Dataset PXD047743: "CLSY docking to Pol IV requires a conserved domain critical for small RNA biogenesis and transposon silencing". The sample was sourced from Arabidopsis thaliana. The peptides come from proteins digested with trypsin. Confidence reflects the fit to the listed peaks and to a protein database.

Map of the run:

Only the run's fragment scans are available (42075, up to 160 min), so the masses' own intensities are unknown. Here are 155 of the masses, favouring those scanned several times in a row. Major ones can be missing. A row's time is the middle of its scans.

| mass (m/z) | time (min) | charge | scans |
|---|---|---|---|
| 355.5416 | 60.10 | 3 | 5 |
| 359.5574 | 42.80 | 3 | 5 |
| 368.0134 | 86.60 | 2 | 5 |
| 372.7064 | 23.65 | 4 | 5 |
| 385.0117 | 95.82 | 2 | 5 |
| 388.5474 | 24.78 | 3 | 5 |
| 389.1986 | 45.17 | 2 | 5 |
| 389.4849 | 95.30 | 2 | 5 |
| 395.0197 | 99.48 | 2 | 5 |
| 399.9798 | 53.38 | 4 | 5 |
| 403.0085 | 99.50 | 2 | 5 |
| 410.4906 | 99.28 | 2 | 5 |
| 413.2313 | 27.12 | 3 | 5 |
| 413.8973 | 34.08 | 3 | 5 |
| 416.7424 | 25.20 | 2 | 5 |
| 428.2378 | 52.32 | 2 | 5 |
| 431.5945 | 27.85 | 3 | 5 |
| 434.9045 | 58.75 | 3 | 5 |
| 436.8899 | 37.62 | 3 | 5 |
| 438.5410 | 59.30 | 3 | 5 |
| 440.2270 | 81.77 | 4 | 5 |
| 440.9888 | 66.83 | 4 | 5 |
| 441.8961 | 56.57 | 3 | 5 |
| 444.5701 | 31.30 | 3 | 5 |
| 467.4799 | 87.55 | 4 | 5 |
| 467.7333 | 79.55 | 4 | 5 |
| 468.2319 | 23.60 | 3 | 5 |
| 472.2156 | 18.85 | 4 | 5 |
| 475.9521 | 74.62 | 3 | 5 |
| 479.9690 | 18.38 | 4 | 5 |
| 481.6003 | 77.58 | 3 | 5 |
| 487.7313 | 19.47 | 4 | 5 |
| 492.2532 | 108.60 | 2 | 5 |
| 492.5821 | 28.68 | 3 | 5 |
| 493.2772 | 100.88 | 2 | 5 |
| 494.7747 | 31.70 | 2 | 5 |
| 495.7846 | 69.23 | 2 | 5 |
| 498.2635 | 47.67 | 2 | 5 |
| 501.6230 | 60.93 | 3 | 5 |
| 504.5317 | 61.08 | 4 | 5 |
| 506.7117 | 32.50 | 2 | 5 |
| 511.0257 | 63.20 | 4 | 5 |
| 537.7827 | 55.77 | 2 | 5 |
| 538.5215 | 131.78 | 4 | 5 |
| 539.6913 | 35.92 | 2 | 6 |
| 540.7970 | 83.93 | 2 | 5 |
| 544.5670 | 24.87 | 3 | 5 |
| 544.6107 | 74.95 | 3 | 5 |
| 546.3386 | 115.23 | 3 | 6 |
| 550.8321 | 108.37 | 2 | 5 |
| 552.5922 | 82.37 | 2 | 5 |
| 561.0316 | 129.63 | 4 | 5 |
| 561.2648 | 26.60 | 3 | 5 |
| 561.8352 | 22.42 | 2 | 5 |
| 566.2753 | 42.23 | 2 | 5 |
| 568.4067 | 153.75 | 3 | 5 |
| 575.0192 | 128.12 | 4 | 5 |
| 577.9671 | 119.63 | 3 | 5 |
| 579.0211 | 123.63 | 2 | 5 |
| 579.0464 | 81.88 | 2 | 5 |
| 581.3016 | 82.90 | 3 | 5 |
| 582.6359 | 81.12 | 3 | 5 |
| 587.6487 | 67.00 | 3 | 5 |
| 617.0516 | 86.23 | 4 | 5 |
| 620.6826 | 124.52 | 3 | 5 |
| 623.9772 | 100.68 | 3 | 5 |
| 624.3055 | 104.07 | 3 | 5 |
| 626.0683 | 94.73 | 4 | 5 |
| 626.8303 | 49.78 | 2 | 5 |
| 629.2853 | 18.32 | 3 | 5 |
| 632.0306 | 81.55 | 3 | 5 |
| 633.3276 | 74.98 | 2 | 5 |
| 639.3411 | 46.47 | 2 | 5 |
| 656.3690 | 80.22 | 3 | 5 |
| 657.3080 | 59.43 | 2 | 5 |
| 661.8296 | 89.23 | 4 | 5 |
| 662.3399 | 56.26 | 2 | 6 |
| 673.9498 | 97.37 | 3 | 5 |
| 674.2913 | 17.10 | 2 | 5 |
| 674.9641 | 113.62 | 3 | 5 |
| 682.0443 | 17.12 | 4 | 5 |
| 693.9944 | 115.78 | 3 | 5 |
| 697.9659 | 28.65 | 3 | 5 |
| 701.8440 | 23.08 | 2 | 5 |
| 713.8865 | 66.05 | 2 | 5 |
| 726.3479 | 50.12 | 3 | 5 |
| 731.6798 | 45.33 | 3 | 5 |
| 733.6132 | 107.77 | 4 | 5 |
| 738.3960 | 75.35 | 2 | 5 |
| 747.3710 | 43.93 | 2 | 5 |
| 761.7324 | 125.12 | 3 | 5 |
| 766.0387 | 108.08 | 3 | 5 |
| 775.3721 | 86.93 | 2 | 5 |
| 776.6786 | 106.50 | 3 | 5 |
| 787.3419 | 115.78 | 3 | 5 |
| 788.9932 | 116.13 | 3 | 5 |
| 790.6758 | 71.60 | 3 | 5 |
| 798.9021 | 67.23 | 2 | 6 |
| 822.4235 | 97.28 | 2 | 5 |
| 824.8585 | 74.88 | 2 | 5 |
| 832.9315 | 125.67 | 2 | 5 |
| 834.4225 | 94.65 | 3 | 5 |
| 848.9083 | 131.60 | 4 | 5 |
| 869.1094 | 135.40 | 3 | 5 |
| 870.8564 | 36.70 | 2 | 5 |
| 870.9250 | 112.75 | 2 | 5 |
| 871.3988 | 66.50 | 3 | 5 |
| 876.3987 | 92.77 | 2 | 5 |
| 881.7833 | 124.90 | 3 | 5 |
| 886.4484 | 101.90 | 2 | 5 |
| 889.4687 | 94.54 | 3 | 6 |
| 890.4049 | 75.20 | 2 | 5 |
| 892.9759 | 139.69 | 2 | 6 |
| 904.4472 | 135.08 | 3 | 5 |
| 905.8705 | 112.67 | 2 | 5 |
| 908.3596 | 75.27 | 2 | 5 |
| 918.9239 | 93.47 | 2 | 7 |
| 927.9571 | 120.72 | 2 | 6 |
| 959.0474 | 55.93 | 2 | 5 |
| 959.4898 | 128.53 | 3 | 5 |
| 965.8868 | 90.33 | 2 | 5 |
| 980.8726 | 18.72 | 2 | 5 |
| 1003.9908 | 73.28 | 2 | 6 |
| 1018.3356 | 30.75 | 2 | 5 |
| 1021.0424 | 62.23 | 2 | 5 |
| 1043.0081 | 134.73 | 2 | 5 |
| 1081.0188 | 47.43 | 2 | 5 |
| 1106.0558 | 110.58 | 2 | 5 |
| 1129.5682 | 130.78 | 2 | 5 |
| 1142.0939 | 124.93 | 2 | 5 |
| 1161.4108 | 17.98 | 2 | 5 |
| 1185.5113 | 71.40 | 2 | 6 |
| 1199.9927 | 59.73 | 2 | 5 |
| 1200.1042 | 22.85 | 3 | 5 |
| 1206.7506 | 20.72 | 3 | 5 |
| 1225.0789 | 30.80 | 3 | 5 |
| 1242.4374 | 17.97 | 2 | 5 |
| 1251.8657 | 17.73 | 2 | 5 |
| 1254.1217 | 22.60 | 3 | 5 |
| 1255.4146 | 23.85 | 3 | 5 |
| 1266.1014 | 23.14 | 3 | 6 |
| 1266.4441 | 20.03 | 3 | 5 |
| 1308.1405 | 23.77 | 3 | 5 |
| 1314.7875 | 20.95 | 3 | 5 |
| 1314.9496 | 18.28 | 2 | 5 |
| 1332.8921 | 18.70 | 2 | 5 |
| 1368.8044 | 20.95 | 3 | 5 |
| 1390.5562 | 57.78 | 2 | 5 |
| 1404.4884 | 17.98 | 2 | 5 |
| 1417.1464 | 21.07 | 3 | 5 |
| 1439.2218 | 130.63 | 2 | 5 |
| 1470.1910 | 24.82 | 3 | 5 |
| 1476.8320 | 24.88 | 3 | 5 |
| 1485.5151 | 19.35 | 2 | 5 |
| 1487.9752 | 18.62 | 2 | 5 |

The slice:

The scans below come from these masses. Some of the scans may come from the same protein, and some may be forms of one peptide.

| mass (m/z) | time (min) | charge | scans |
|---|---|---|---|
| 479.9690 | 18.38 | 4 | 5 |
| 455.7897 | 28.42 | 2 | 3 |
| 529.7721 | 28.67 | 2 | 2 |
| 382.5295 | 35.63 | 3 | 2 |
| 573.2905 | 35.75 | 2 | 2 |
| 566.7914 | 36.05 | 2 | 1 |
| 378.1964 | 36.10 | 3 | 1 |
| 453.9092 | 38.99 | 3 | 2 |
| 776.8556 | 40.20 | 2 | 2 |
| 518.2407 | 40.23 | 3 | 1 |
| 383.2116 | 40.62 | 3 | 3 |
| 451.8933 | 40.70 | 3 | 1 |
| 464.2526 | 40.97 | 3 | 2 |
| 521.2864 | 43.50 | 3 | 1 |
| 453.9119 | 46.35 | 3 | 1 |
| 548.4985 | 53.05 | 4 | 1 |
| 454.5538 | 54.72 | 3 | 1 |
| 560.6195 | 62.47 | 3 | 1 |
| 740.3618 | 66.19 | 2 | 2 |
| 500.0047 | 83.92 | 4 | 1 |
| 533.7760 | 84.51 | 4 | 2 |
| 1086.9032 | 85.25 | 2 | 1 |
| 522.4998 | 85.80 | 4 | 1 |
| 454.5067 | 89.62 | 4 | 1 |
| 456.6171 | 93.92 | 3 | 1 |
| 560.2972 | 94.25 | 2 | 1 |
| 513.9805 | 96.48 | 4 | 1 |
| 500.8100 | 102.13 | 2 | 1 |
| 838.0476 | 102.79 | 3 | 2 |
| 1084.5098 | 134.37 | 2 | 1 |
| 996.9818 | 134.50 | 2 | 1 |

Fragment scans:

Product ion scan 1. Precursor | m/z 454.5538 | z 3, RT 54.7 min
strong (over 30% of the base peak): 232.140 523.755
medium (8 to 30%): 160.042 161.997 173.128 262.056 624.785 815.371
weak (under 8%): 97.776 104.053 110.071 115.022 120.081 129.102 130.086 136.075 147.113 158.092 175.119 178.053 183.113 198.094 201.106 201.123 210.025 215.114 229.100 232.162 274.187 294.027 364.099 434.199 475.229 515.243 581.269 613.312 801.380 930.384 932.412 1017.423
Interpreted peaks: 104.053: Imm-M, 158.092: y1-NH3, 173.128: a2, 175.119: y1, 183.113: b2-H2O, 201.106: int. PM-CO, 201.123: b2, 215.114: y2-NH3, 229.100: int. PM, 232.140: y2, 434.199: y4, 475.229: y8++, 515.243: y9-NH3++, 523.755: y9++, 581.269: y10++, 613.312: int. PMIRD, 624.785: y11++, 801.380: y7-NH3
First choice: LSDPMIRDSDGR - 0.99

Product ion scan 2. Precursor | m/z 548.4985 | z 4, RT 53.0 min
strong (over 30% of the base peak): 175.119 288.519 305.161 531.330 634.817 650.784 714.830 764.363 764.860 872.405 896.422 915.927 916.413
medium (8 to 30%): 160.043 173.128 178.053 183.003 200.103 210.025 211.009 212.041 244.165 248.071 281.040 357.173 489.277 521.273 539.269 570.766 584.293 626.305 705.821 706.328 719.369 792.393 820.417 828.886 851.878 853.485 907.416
Interpreted peaks: 173.128: a2, 584.293: y9++, 626.305: y10-NH3++, 634.817: y10++, 705.821: y11-H2O++, 706.328: y11-NH3++, 714.830: y11++, 764.363: y12++, 764.860: y12++ iso1, 828.886: y13++, 872.405: y14++, 907.416: y15-NH3++, 915.927: y15++
First choice: LSC(+57.02)SSEVC(+57.02)TATERDRYEK - 0.90

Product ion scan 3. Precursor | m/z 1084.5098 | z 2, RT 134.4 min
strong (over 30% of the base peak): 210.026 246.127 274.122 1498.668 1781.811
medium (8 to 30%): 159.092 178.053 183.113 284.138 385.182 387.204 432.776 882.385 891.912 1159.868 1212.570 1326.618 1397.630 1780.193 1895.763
Interpreted peaks: 159.092: Imm-W, 246.127: a2, 274.122: b2, 284.138: int. PW, 387.204: b3, 1212.570: y10, 1326.618: y11, 1397.630: y12, 1498.668: y13, 1781.811: y15
First choice: C(+57.02)LIPWTANEGTYLMEVDR - 0.90

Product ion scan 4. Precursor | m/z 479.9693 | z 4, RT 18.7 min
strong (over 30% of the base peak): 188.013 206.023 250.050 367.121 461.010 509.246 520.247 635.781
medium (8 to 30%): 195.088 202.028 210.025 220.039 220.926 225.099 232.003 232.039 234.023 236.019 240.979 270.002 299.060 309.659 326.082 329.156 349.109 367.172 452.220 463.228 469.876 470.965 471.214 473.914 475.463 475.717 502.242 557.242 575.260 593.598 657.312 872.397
Interpreted peaks: no assignments
First choice: none found

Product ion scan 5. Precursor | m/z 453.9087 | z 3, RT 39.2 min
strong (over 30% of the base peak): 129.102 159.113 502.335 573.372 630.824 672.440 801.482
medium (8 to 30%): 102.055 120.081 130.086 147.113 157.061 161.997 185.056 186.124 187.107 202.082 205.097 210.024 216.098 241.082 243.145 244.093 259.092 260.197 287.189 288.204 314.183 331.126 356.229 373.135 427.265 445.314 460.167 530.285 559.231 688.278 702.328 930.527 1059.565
Interpreted peaks: 102.055: Imm-E, 129.102: y1-H2O, 130.086: y1-NH3, 147.113: y1, 159.113: a2, 186.124: int. GK, 187.107: b2, 202.082: int. SN, 216.098: int. NE-CO, 241.082: int. EE-H2O, 243.145: int. GGK, 244.093: int. NE, 259.092: int. EE, 260.197: y2, 287.189: y6++, 314.183: int. AGGK, 331.126: int. SNE, 356.229: int. GGKL, 373.135: int. NEE, 445.314: y4, 460.167: int. SNEE, 502.335: y5, 530.285: y10++, 559.231: b5, 573.372: y6, 630.824: y12++, 672.440: y7, 688.278: b6, 801.482: y8, 930.527: y9, 1059.565: y10
First choice: VSNEEEVAGGKLK - 0.99

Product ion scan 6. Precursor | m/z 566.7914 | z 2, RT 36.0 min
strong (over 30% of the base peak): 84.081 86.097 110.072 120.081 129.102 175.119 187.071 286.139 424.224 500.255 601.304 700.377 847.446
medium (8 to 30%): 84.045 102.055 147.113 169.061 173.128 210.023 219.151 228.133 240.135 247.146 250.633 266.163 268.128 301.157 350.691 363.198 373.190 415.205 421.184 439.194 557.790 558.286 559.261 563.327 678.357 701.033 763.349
Interpreted peaks: 84.045: Imm-E-H2O, 102.055: a1, 110.072: Imm-H, 120.081: Imm-F, 169.061: b2-H2O, 175.119: y1, 187.071: b2, 219.151: int. VF-CO, 247.146: int. VF, 268.128: b3-H2O, 286.139: b3, 301.157: y5++, 350.691: y6++, 363.198: y3, 424.224: y7++, 500.255: y4, 557.790: p-H2O++, 601.304: y5, 700.377: y6, 847.446: y7
First choice: EGVFVTHSTR - 0.99

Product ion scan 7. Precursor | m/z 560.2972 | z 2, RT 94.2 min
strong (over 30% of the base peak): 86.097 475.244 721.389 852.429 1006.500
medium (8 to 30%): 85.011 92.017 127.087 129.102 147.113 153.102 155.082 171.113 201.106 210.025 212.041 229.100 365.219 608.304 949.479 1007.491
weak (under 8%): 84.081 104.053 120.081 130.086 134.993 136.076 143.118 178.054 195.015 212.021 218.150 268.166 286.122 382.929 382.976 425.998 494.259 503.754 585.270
Interpreted peaks: 84.081: Imm-K-NH3, 86.097: Imm-L/I, 104.053: Imm-M, 120.081: Imm-F, 127.087: int. GP-CO, 129.102: y1-H2O, 130.086: y1-NH3, 143.118: a2, 147.113: y1, 153.102: b2-H2O, 155.082: int. GP, 171.113: b2, 201.106: int. PM-CO, 218.150: y2, 229.100: int. PM, 268.166: b3, 286.122: int. GPM, 365.219: y3, 475.244: y8++, 494.259: y4, 503.754: y9++, 585.270: int. PMLNE, 608.304: y5, 721.389: y6, 852.429: y7, 949.479: y8, 1006.500: y9
First choice: IGPMLNEFAK - 0.99

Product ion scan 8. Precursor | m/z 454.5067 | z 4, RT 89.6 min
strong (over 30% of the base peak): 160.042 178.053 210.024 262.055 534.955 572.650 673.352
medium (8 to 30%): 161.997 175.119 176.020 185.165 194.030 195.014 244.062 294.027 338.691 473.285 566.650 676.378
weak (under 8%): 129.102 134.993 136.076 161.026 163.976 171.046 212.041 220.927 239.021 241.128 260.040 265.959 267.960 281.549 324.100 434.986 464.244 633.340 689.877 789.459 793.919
Interpreted peaks: 136.076: Imm-Y, 175.119: y1, 185.165: a2, 338.691: y5++, 473.285: y7++, 534.955: y13+++, 572.650: y14+++, 673.352: y11++, 676.378: y5, 789.459: y6
First choice: VLTRPMGDRLPQIYR - 0.99

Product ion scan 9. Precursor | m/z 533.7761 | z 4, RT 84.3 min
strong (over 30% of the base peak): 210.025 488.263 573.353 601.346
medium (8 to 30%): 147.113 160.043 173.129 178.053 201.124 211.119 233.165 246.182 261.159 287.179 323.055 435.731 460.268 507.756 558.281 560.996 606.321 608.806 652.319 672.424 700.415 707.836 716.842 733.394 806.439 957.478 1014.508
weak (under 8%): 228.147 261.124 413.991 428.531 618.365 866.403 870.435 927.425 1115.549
Interpreted peaks: 147.113: y1, 211.119: b2-NH3, 228.147: b2, 246.182: y2, 261.124: int. PY, 435.731: y7++, 460.268: a4, 488.263: b4, 507.756: y9++, 558.281: y10++, 573.353: a5, 601.346: b5, 608.806: y11++, 618.365: y5, 652.319: y12++, 672.424: a6, 700.415: b6, 707.836: y13-H2O++, 716.842: y13++, 733.394: y6, 957.478: y8, 1014.508: y9, 1115.549: y10
First choice: ARPYLVESTTGSHDLQMVK - 0.99

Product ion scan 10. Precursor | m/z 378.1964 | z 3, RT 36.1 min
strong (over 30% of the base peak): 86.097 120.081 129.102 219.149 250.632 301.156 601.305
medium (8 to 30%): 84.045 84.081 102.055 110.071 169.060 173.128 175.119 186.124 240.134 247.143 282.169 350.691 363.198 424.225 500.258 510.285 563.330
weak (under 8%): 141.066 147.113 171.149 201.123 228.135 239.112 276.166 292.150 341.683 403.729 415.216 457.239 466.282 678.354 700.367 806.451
Same neutral mass as scan 6, in a different charge state and at about the same time. The peaks in common include that scan's y1, y3, y4, y5, y5++, y6, y6++ and y7++.
Interpreted peaks: 84.045: Imm-E-H2O, 102.055: a1, 110.071: Imm-H, 120.081: Imm-F, 169.060: b2-H2O, 173.128: int. VT-CO, 175.119: y1, 201.123: int. VT, 219.149: int. VF-CO, 239.112: int. TH, 247.143: int. VF, 250.632: y4++, 276.166: y2, 292.150: y5-H2O++, 301.156: y5++, 341.683: y6-H2O++, 350.691: y6++, 363.198: y3, 415.216: y7-H2O++, 424.225: y7++, 500.258: y4, 601.305: y5, 700.367: y6
First choice: EGVFVTHSTR - 0.99

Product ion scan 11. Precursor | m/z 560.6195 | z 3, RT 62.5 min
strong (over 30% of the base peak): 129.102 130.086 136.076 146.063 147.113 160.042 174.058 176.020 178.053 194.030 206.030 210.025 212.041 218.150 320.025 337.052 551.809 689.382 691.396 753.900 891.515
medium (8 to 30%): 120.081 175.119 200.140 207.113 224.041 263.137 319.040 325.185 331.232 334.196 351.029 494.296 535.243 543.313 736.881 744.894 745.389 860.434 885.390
Interpreted peaks: 129.102: y1-H2O, 130.086: y1-NH3, 136.076: Imm-Y, 146.063: a1, 147.113: y1, 174.058: b1, 200.140: y2-H2O, 218.150: y2, 331.232: y3, 494.296: y4, 535.243: b8-H2O++, 689.382: y11++, 744.894: y12-H2O++, 745.389: y12-NH3++, 753.900: y12++
First choice: (+42.01)-MENEREKQVYLAK - 0.99

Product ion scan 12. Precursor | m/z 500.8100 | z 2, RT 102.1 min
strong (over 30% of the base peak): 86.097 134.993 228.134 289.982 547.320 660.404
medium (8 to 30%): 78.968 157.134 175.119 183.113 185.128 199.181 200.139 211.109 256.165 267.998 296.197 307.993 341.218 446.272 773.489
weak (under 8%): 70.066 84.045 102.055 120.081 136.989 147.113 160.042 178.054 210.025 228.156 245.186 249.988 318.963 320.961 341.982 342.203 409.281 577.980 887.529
Interpreted peaks: 86.097: Imm-L/I, 157.134: int. AL-CO, 175.119: y1, 185.128: int. AL, 200.139: a2, 211.109: b2-NH3, 228.134: b2, 341.218: b3, 446.272: y4, 547.320: y5, 660.404: y6, 773.489: y7, 887.529: y8
First choice: LNLLTSALR - 0.99

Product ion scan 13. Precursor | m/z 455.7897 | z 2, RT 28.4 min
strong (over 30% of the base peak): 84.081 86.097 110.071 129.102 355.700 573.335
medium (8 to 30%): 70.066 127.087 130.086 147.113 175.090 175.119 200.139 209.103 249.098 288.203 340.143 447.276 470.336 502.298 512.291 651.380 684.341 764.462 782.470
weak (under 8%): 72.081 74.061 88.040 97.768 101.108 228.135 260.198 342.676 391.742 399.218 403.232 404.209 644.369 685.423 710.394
Interpreted peaks: 70.066: Imm-P, 74.061: Imm-T, 84.081: Imm-K-NH3, 86.097: Imm-L/I, 101.108: a1, 129.102: y1-H2O, 130.086: y1-NH3, 147.113: y1, 260.198: y2, 391.742: y7++, 447.276: p-NH3++, 470.336: y4, 651.380: b6, 685.423: y6, 764.462: b7, 782.470: y7
First choice: KPNTPLLK - 0.95
Looks chimeric with: AMHAVIDR/2 at m/z 456.74, with 175.119: y1, 340.143: b3, 403.232: y3, 502.298: y4, 573.335: y5, 710.394: y6

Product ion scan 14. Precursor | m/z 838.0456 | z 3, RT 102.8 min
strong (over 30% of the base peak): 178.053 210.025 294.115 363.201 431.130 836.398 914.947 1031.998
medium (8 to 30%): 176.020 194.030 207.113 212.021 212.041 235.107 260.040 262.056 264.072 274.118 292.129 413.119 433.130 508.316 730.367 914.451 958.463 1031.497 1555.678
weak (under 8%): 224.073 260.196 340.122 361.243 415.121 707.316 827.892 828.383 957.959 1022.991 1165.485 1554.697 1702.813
Interpreted peaks: no assignments
First choice: not identified

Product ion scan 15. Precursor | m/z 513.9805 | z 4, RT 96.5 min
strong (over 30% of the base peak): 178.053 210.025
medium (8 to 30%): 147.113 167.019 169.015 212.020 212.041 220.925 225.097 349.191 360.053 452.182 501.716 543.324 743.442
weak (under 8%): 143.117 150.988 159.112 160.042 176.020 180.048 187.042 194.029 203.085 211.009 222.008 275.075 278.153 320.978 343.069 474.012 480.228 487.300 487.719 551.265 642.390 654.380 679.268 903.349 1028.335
Interpreted peaks: 147.113: y1, 225.097: b2, 278.153: y2, 349.191: y3, 452.182: b8++, 480.228: y4, 501.716: b9++, 551.265: y5, 903.349: b8
First choice: SHPDVHDDVLEEEAMAMK - 0.90

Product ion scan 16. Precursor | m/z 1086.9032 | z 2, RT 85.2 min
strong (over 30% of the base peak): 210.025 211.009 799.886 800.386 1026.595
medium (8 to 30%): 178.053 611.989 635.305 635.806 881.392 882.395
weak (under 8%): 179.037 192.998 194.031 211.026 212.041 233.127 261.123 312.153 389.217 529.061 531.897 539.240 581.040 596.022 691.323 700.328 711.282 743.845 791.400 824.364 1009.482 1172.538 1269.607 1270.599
Interpreted peaks: no assignments
First choice: no confident match

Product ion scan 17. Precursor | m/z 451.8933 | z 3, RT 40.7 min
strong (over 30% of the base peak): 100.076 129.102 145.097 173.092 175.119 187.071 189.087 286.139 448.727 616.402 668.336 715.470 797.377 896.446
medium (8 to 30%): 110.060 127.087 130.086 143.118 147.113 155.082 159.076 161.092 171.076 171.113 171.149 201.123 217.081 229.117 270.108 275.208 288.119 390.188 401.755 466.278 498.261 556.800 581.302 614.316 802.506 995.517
Interpreted peaks: 143.118: int. AV-CO, 145.097: a2, 155.082: b2-H2O, 159.076: int. DA-CO, 171.113: int. AV, 173.092: b2, 175.119: y1, 187.071: int. DA, 189.087: int. TD-CO, 201.123: int. VE-CO, 217.081: int. TD, 229.117: int. VE, 270.108: b3-H2O, 286.139: int. DAV, 288.119: b3, 390.188: y6-H2O++, 448.727: y7++, 466.278: y3, 498.261: y8++, 581.302: y4, 668.336: y5, 797.377: y6, 896.446: y7, 995.517: y8
First choice: ATDAVVESDYKR - 0.99

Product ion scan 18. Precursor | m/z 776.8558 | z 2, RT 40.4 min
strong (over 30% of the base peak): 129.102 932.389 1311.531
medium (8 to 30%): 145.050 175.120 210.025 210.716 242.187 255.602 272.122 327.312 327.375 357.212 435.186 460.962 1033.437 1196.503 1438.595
Interpreted peaks: 175.120: y1, 242.187: b2, 357.212: b3, 932.389: y7, 1033.437: y8, 1196.503: y9, 1311.531: y10
First choice: LKDYTPC(+57.02)QEQDR - 0.90

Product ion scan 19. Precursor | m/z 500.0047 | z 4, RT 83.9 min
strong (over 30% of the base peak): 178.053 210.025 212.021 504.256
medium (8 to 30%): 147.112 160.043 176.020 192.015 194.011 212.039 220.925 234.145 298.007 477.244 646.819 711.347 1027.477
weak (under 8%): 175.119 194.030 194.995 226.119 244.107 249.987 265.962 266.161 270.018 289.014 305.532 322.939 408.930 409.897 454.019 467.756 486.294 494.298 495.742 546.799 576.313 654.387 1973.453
Interpreted peaks: 147.112: y1, 234.145: y2, 266.161: b2, 477.244: y4, 495.742: y9++, 504.256: b8++, 576.313: y5, 646.819: b11++, 711.347: b12++
First choice: HKVERENNIGDEVGWSK - 0.90

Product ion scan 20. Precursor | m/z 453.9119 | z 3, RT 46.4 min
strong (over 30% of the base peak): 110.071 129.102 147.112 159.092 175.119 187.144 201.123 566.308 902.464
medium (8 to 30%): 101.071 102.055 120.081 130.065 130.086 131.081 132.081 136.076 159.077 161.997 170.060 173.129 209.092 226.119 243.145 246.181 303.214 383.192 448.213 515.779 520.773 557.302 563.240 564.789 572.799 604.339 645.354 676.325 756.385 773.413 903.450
Interpreted peaks: 102.055: Imm-E, 175.119: y1, 201.123: a2, 303.214: y2, 557.302: y9-H2O++, 566.308: y9++, 604.339: y5, 756.385: b6
First choice: DLERLEATEKR - 0.90

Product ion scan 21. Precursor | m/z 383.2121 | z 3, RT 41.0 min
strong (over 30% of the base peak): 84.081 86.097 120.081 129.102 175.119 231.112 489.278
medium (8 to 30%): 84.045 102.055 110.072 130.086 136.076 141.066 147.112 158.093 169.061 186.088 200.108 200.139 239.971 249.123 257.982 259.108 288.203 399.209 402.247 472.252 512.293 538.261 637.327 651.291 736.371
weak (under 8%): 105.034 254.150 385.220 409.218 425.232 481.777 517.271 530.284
Interpreted peaks: 84.081: Imm-K-NH3, 86.097: Imm-L/I, 110.072: Imm-H, 129.102: y1-H2O, 130.086: y1-NH3, 147.112: y1, 158.093: a2, 169.061: b2-NH3, 186.088: b2, 425.232: y7++, 481.777: y8++, 530.284: y9-NH3++, 736.371: y6
First choice: ANLLDHHSIK - 0.90

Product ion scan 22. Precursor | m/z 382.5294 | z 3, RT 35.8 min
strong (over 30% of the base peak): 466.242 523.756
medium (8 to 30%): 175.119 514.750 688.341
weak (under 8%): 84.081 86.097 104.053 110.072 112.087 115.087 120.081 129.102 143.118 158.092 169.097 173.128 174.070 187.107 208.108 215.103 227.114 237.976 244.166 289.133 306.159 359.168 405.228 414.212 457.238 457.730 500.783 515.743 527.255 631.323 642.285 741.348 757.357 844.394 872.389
Interpreted peaks: 104.053: Imm-M, 112.087: Imm-R-NH3, 158.092: y1-NH3, 175.119: y1, 187.107: a2, 215.103: b2, 289.133: y2-NH3, 306.159: y2, 359.168: int. DSR, 405.228: y3, 414.212: y7-NH3++, 457.238: y8-H2O++, 457.730: y8-NH3++, 466.242: y8++, 514.750: y9-H2O++, 523.756: y9++, 631.323: y5, 688.341: y6, 741.348: b7
First choice: VDSRGPEVMR - 0.99

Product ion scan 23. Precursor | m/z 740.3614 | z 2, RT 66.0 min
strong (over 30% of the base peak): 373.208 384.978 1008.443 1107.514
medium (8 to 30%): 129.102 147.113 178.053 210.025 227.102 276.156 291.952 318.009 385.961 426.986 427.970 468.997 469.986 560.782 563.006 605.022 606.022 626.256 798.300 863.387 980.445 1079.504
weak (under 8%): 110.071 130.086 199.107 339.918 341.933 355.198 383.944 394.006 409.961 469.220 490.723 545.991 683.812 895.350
Interpreted peaks: 110.071: Imm-H, 129.102: y1-H2O, 130.086: y1-NH3, 147.113: y1, 199.107: int. PE-CO, 227.102: int. PE, 276.156: y2, 355.198: y3-H2O, 373.208: y3, 560.782: y10++, 626.256: b5, 683.812: y12++, 798.300: b7, 895.350: b8, 980.445: a9, 1008.443: b9, 1107.514: b10
First choice: LMDHEDGPLVPEK - 0.99

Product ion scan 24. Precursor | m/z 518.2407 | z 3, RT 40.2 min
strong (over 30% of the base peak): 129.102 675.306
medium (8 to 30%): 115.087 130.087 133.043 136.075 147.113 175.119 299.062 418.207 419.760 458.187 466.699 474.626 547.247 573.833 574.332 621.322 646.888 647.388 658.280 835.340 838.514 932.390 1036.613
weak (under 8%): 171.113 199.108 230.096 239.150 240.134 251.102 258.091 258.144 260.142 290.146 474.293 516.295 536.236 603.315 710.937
Interpreted peaks: 133.043: Imm-C(cam), 136.075: Imm-Y, 175.119: y1, 290.146: y2, 418.207: y3, 458.187: y7-NH3++, 466.699: y7++, 547.247: y4, 603.315: b5-H2O, 621.322: b5, 658.280: y5-NH3, 675.306: y5, 835.340: y6, 932.390: y7
First choice: LKDYTPC(+57.02)QEQDR - 0.98

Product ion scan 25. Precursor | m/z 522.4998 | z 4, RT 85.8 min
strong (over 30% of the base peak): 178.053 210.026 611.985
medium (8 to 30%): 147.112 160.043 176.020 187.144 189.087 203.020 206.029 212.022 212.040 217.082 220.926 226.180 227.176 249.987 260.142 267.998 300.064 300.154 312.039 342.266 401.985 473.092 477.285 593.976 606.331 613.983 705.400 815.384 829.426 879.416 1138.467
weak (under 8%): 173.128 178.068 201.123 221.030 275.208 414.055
Interpreted peaks: 147.112: y1, 173.128: a2, 201.123: b2, 275.208: y2, 477.285: y4, 606.331: y5, 705.400: y6, 815.384: y13++, 879.416: y14++
First choice: LSEQTERYDEMVEAMKK - 0.99

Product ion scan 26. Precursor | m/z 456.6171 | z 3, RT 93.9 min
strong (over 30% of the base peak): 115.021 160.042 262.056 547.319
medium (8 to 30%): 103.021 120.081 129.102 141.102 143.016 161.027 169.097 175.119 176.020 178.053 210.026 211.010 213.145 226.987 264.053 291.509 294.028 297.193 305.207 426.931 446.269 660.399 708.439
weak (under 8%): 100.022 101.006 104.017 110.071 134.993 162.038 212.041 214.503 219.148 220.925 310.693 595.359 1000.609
Compared with scan 12, this peptide measures about 367.22 Da heavier. The peaks in common include scan 12's y1, y4, y5 and y6. Moved by the same mass: that scan's b2 to 595.359 (b6 here), b3 to 708.439 (b7 here).
Interpreted peaks: 141.102: a2, 169.097: b2, 175.119: y1, 297.193: int. PAK, 446.269: y4, 547.319: y5, 595.359: b6, 660.399: y6, 708.439: b7, 1000.609: y9
First choice: APAKLNLLTSALR - 0.99

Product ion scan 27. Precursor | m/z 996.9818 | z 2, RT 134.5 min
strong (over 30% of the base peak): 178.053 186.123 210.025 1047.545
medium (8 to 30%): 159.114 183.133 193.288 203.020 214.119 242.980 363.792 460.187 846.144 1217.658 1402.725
Interpreted peaks: 186.123: a2, 214.119: b2, 460.187: b4, 1047.545: y11, 1217.658: y13, 1402.725: y15
First choice: NVMDMNAGLGGFAAALESPK - 0.90

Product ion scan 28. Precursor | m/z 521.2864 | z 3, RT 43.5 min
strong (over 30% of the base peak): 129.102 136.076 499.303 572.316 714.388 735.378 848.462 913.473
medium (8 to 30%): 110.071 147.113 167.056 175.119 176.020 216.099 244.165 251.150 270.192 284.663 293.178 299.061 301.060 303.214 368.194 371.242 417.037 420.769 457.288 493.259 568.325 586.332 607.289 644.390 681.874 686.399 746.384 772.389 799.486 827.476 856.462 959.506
Interpreted peaks: 129.102: y1-H2O, 136.076: Imm-Y, 147.113: y1, 216.099: int. QS, 270.192: b2, 284.663: b5-H2O++, 368.194: y6++, 371.242: b3, 457.288: y4, 499.303: b4, 568.325: b5-H2O, 572.316: y5, 586.332: b5, 686.399: a6, 714.388: b6, 735.378: y6, 827.476: b7, 848.462: y7, 959.506: y8-NH3
First choice: RITQSQIYDRPGK - 0.99

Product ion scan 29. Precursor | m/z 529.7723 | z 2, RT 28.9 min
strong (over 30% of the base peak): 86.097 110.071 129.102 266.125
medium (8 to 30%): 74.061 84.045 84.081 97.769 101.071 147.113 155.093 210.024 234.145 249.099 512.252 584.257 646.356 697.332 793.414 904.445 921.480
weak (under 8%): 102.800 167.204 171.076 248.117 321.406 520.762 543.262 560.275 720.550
Interpreted peaks: 84.045: Imm-Q-NH3, 84.081: Imm-K-NH3, 86.097: Imm-L/I, 101.071: Imm-Q, 110.071: Imm-H, 129.102: y1-H2O, 147.113: y1, 234.145: y2, 248.117: b2-H2O, 249.099: b2-NH3, 266.125: b2, 584.257: b5, 646.356: y6, 793.414: y7, 904.445: y8-NH3, 921.480: y8
First choice: HQFGNLQSK - 0.99

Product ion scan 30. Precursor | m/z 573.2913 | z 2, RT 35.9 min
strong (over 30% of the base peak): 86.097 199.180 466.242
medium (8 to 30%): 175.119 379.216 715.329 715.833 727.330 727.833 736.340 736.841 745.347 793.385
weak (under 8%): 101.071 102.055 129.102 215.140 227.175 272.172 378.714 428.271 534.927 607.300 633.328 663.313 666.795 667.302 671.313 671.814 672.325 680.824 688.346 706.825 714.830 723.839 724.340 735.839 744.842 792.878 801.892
The same neutral mass as scan 22, at another charge and at about the same time. Shared peaks include scan 22's y1, y6 and y8++.
Interpreted peaks: 102.055: Imm-E, 175.119: y1, 466.242: y8++, 671.313: y6-NH3, 688.346: y6, 724.340: b7-NH3
First choice: VDSRGPEVMR - 0.90

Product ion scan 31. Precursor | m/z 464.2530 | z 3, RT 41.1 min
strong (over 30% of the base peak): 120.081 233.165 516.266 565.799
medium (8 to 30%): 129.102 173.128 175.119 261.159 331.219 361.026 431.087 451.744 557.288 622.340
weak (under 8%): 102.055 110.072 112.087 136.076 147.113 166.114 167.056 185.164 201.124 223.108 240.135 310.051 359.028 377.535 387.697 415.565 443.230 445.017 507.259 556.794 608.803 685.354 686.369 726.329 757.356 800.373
Interpreted peaks: 102.055: Imm-E, 112.087: Imm-R-NH3, 120.081: Imm-F, 166.114: y2++, 175.119: y1, 233.165: a2, 261.159: b2, 331.219: y2, 377.535: y9+++, 387.697: y6++, 443.230: y7-NH3++, 451.744: y7++, 507.259: y8-H2O++, 516.266: y8++, 556.794: y9-H2O++, 565.799: y9++, 622.340: y10++, 757.356: y6-NH3
First choice: FIVEKAEQDRR - 0.99

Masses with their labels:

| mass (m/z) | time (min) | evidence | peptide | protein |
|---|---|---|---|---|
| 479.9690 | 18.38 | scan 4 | unknown | - |
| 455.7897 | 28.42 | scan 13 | KPNTPLLK | FRO1 |
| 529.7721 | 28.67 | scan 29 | HQFGNLQSK | Late embryogenesis abundant protein (LEA) family protein (F4IYB7) |
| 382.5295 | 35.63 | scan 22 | VDSRGPEVMR | EMB1467 |
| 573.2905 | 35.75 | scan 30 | VDSRGPEVMR | EMB1467 |
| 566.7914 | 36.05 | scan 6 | EGVFVTHSTR | DEX1 |
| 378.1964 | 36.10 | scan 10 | EGVFVTHSTR | DEX1 |
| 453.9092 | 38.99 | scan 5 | VSNEEEVAGGKLK | At4g18030 |
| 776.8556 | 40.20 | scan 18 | LKDYTPC(+57.02)QEQDR | At4g18030 |
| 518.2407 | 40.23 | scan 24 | LKDYTPC(+57.02)QEQDR | At4g18030 |
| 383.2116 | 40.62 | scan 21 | ANLLDHHSIK | At2g39960 |
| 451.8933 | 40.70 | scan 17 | ATDAVVESDYKR | FRO1 |
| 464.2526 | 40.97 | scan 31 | FIVEKAEQDRR | PHB2 |
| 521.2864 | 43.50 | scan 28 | RITQSQIYDRPGK | DEX1 |
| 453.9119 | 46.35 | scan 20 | DLERLEATEKR | Endoplasmic reticulum transmembrane protein (A0A178W9L1) |
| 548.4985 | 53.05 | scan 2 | LSC(+57.02)SSEVC(+57.02)TATERDRYEK | Endoplasmic reticulum transmembrane protein (A0A178W9L1) |
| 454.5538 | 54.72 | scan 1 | LSDPMIRDSDGR | EMB1467 |
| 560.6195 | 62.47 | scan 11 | (+42.01)-MENEREKQVYLAK | GRF10 |
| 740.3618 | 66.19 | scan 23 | LMDHEDGPLVPEK | At4g18030 |
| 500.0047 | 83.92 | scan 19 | HKVERENNIGDEVGWSK | Late embryogenesis abundant protein (LEA) family protein (F4IYB7) |
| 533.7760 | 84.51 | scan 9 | ARPYLVESTTGSHDLQMVK | PHB2 |
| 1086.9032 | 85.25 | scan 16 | unknown | - |
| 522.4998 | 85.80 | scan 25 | LSEQTERYDEMVEAMKK | GRF10 |
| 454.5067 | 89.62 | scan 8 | VLTRPMGDRLPQIYR | PHB2 |
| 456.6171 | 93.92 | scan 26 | APAKLNLLTSALR | ER membrane protein complex subunit 2 (A0A7G2EFN1) |
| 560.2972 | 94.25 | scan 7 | IGPMLNEFAK | ESM1 |
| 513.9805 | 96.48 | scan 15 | SHPDVHDDVLEEEAMAMK | DEX1 |
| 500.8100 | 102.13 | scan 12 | LNLLTSALR | ER membrane protein complex subunit 2 (A0A7G2EFN1) |
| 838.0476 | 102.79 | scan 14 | unknown | - |
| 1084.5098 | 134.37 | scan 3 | C(+57.02)LIPWTANEGTYLMEVDR | At4g18030 |
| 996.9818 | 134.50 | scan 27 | NVMDMNAGLGGFAAALESPK | At4g18030 |

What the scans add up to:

- Scans 1, 22 and 30: 2 peptides of NADH dehydrogenase [ubiquinone] iron-sulfur protein 1, mitochondrial (EMB1467, Q9FGI6). These scans cover residues 305-314 and 344-355 of its 748 residues.
- Scans 2 and 20: 2 peptides of Endoplasmic reticulum transmembrane protein (AXX17_At1g42540, A0A178W9L1). These scans cover residues 67-84 and 115-125 of its 129 residues.
- Scans 3, 5, 18, 23, 24 and 27: 5 peptides of Probable methyltransferase PMT14 (At4g18030, Q94EJ6). These scans cover residues 92-103, 279-296, 396-408, 462-481 and 582-594 of its 621 residues.
- Scans 6, 10, 15 and 28: 3 peptides of Protein DEFECTIVE IN EXINE FORMATION 1 (DEX1, F4IYM4). These scans cover residues 180-197, 749-758 and 805-817 of its 896 residues.
- Scans 8, 9 and 31: 3 peptides of Prohibitin-2, mitochondrial (PHB2, Q9ZNT7). These scans cover residues 80-98, 103-117 and 207-217 of its 286 residues.
- Scans 11 and 25: 2 peptides of 14-3-3-like protein GF14 epsilon (GRF10, P48347). These scans cover residues 1-30 of its 254 residues.
- Scans 12 and 26: 2 peptides of ER membrane protein complex subunit 2 (AT9943_LOCUS10125, A0A7G2EFN1). These scans cover residues 300-312 of its 317 residues.
- Scans 13 and 17: 2 peptides of NADH dehydrogenase [ubiquinone] iron-sulfur protein 4, mitochondrial (FRO1, Q9FJW4). These scans cover residues 25-36 and 129-136 of its 154 residues.
- Scans 19 and 29: 2 peptides of Late embryogenesis abundant protein (LEA) family protein (At3g62580, F4IYB7). These scans cover residues 74-82 and 148-164 of its 213 residues.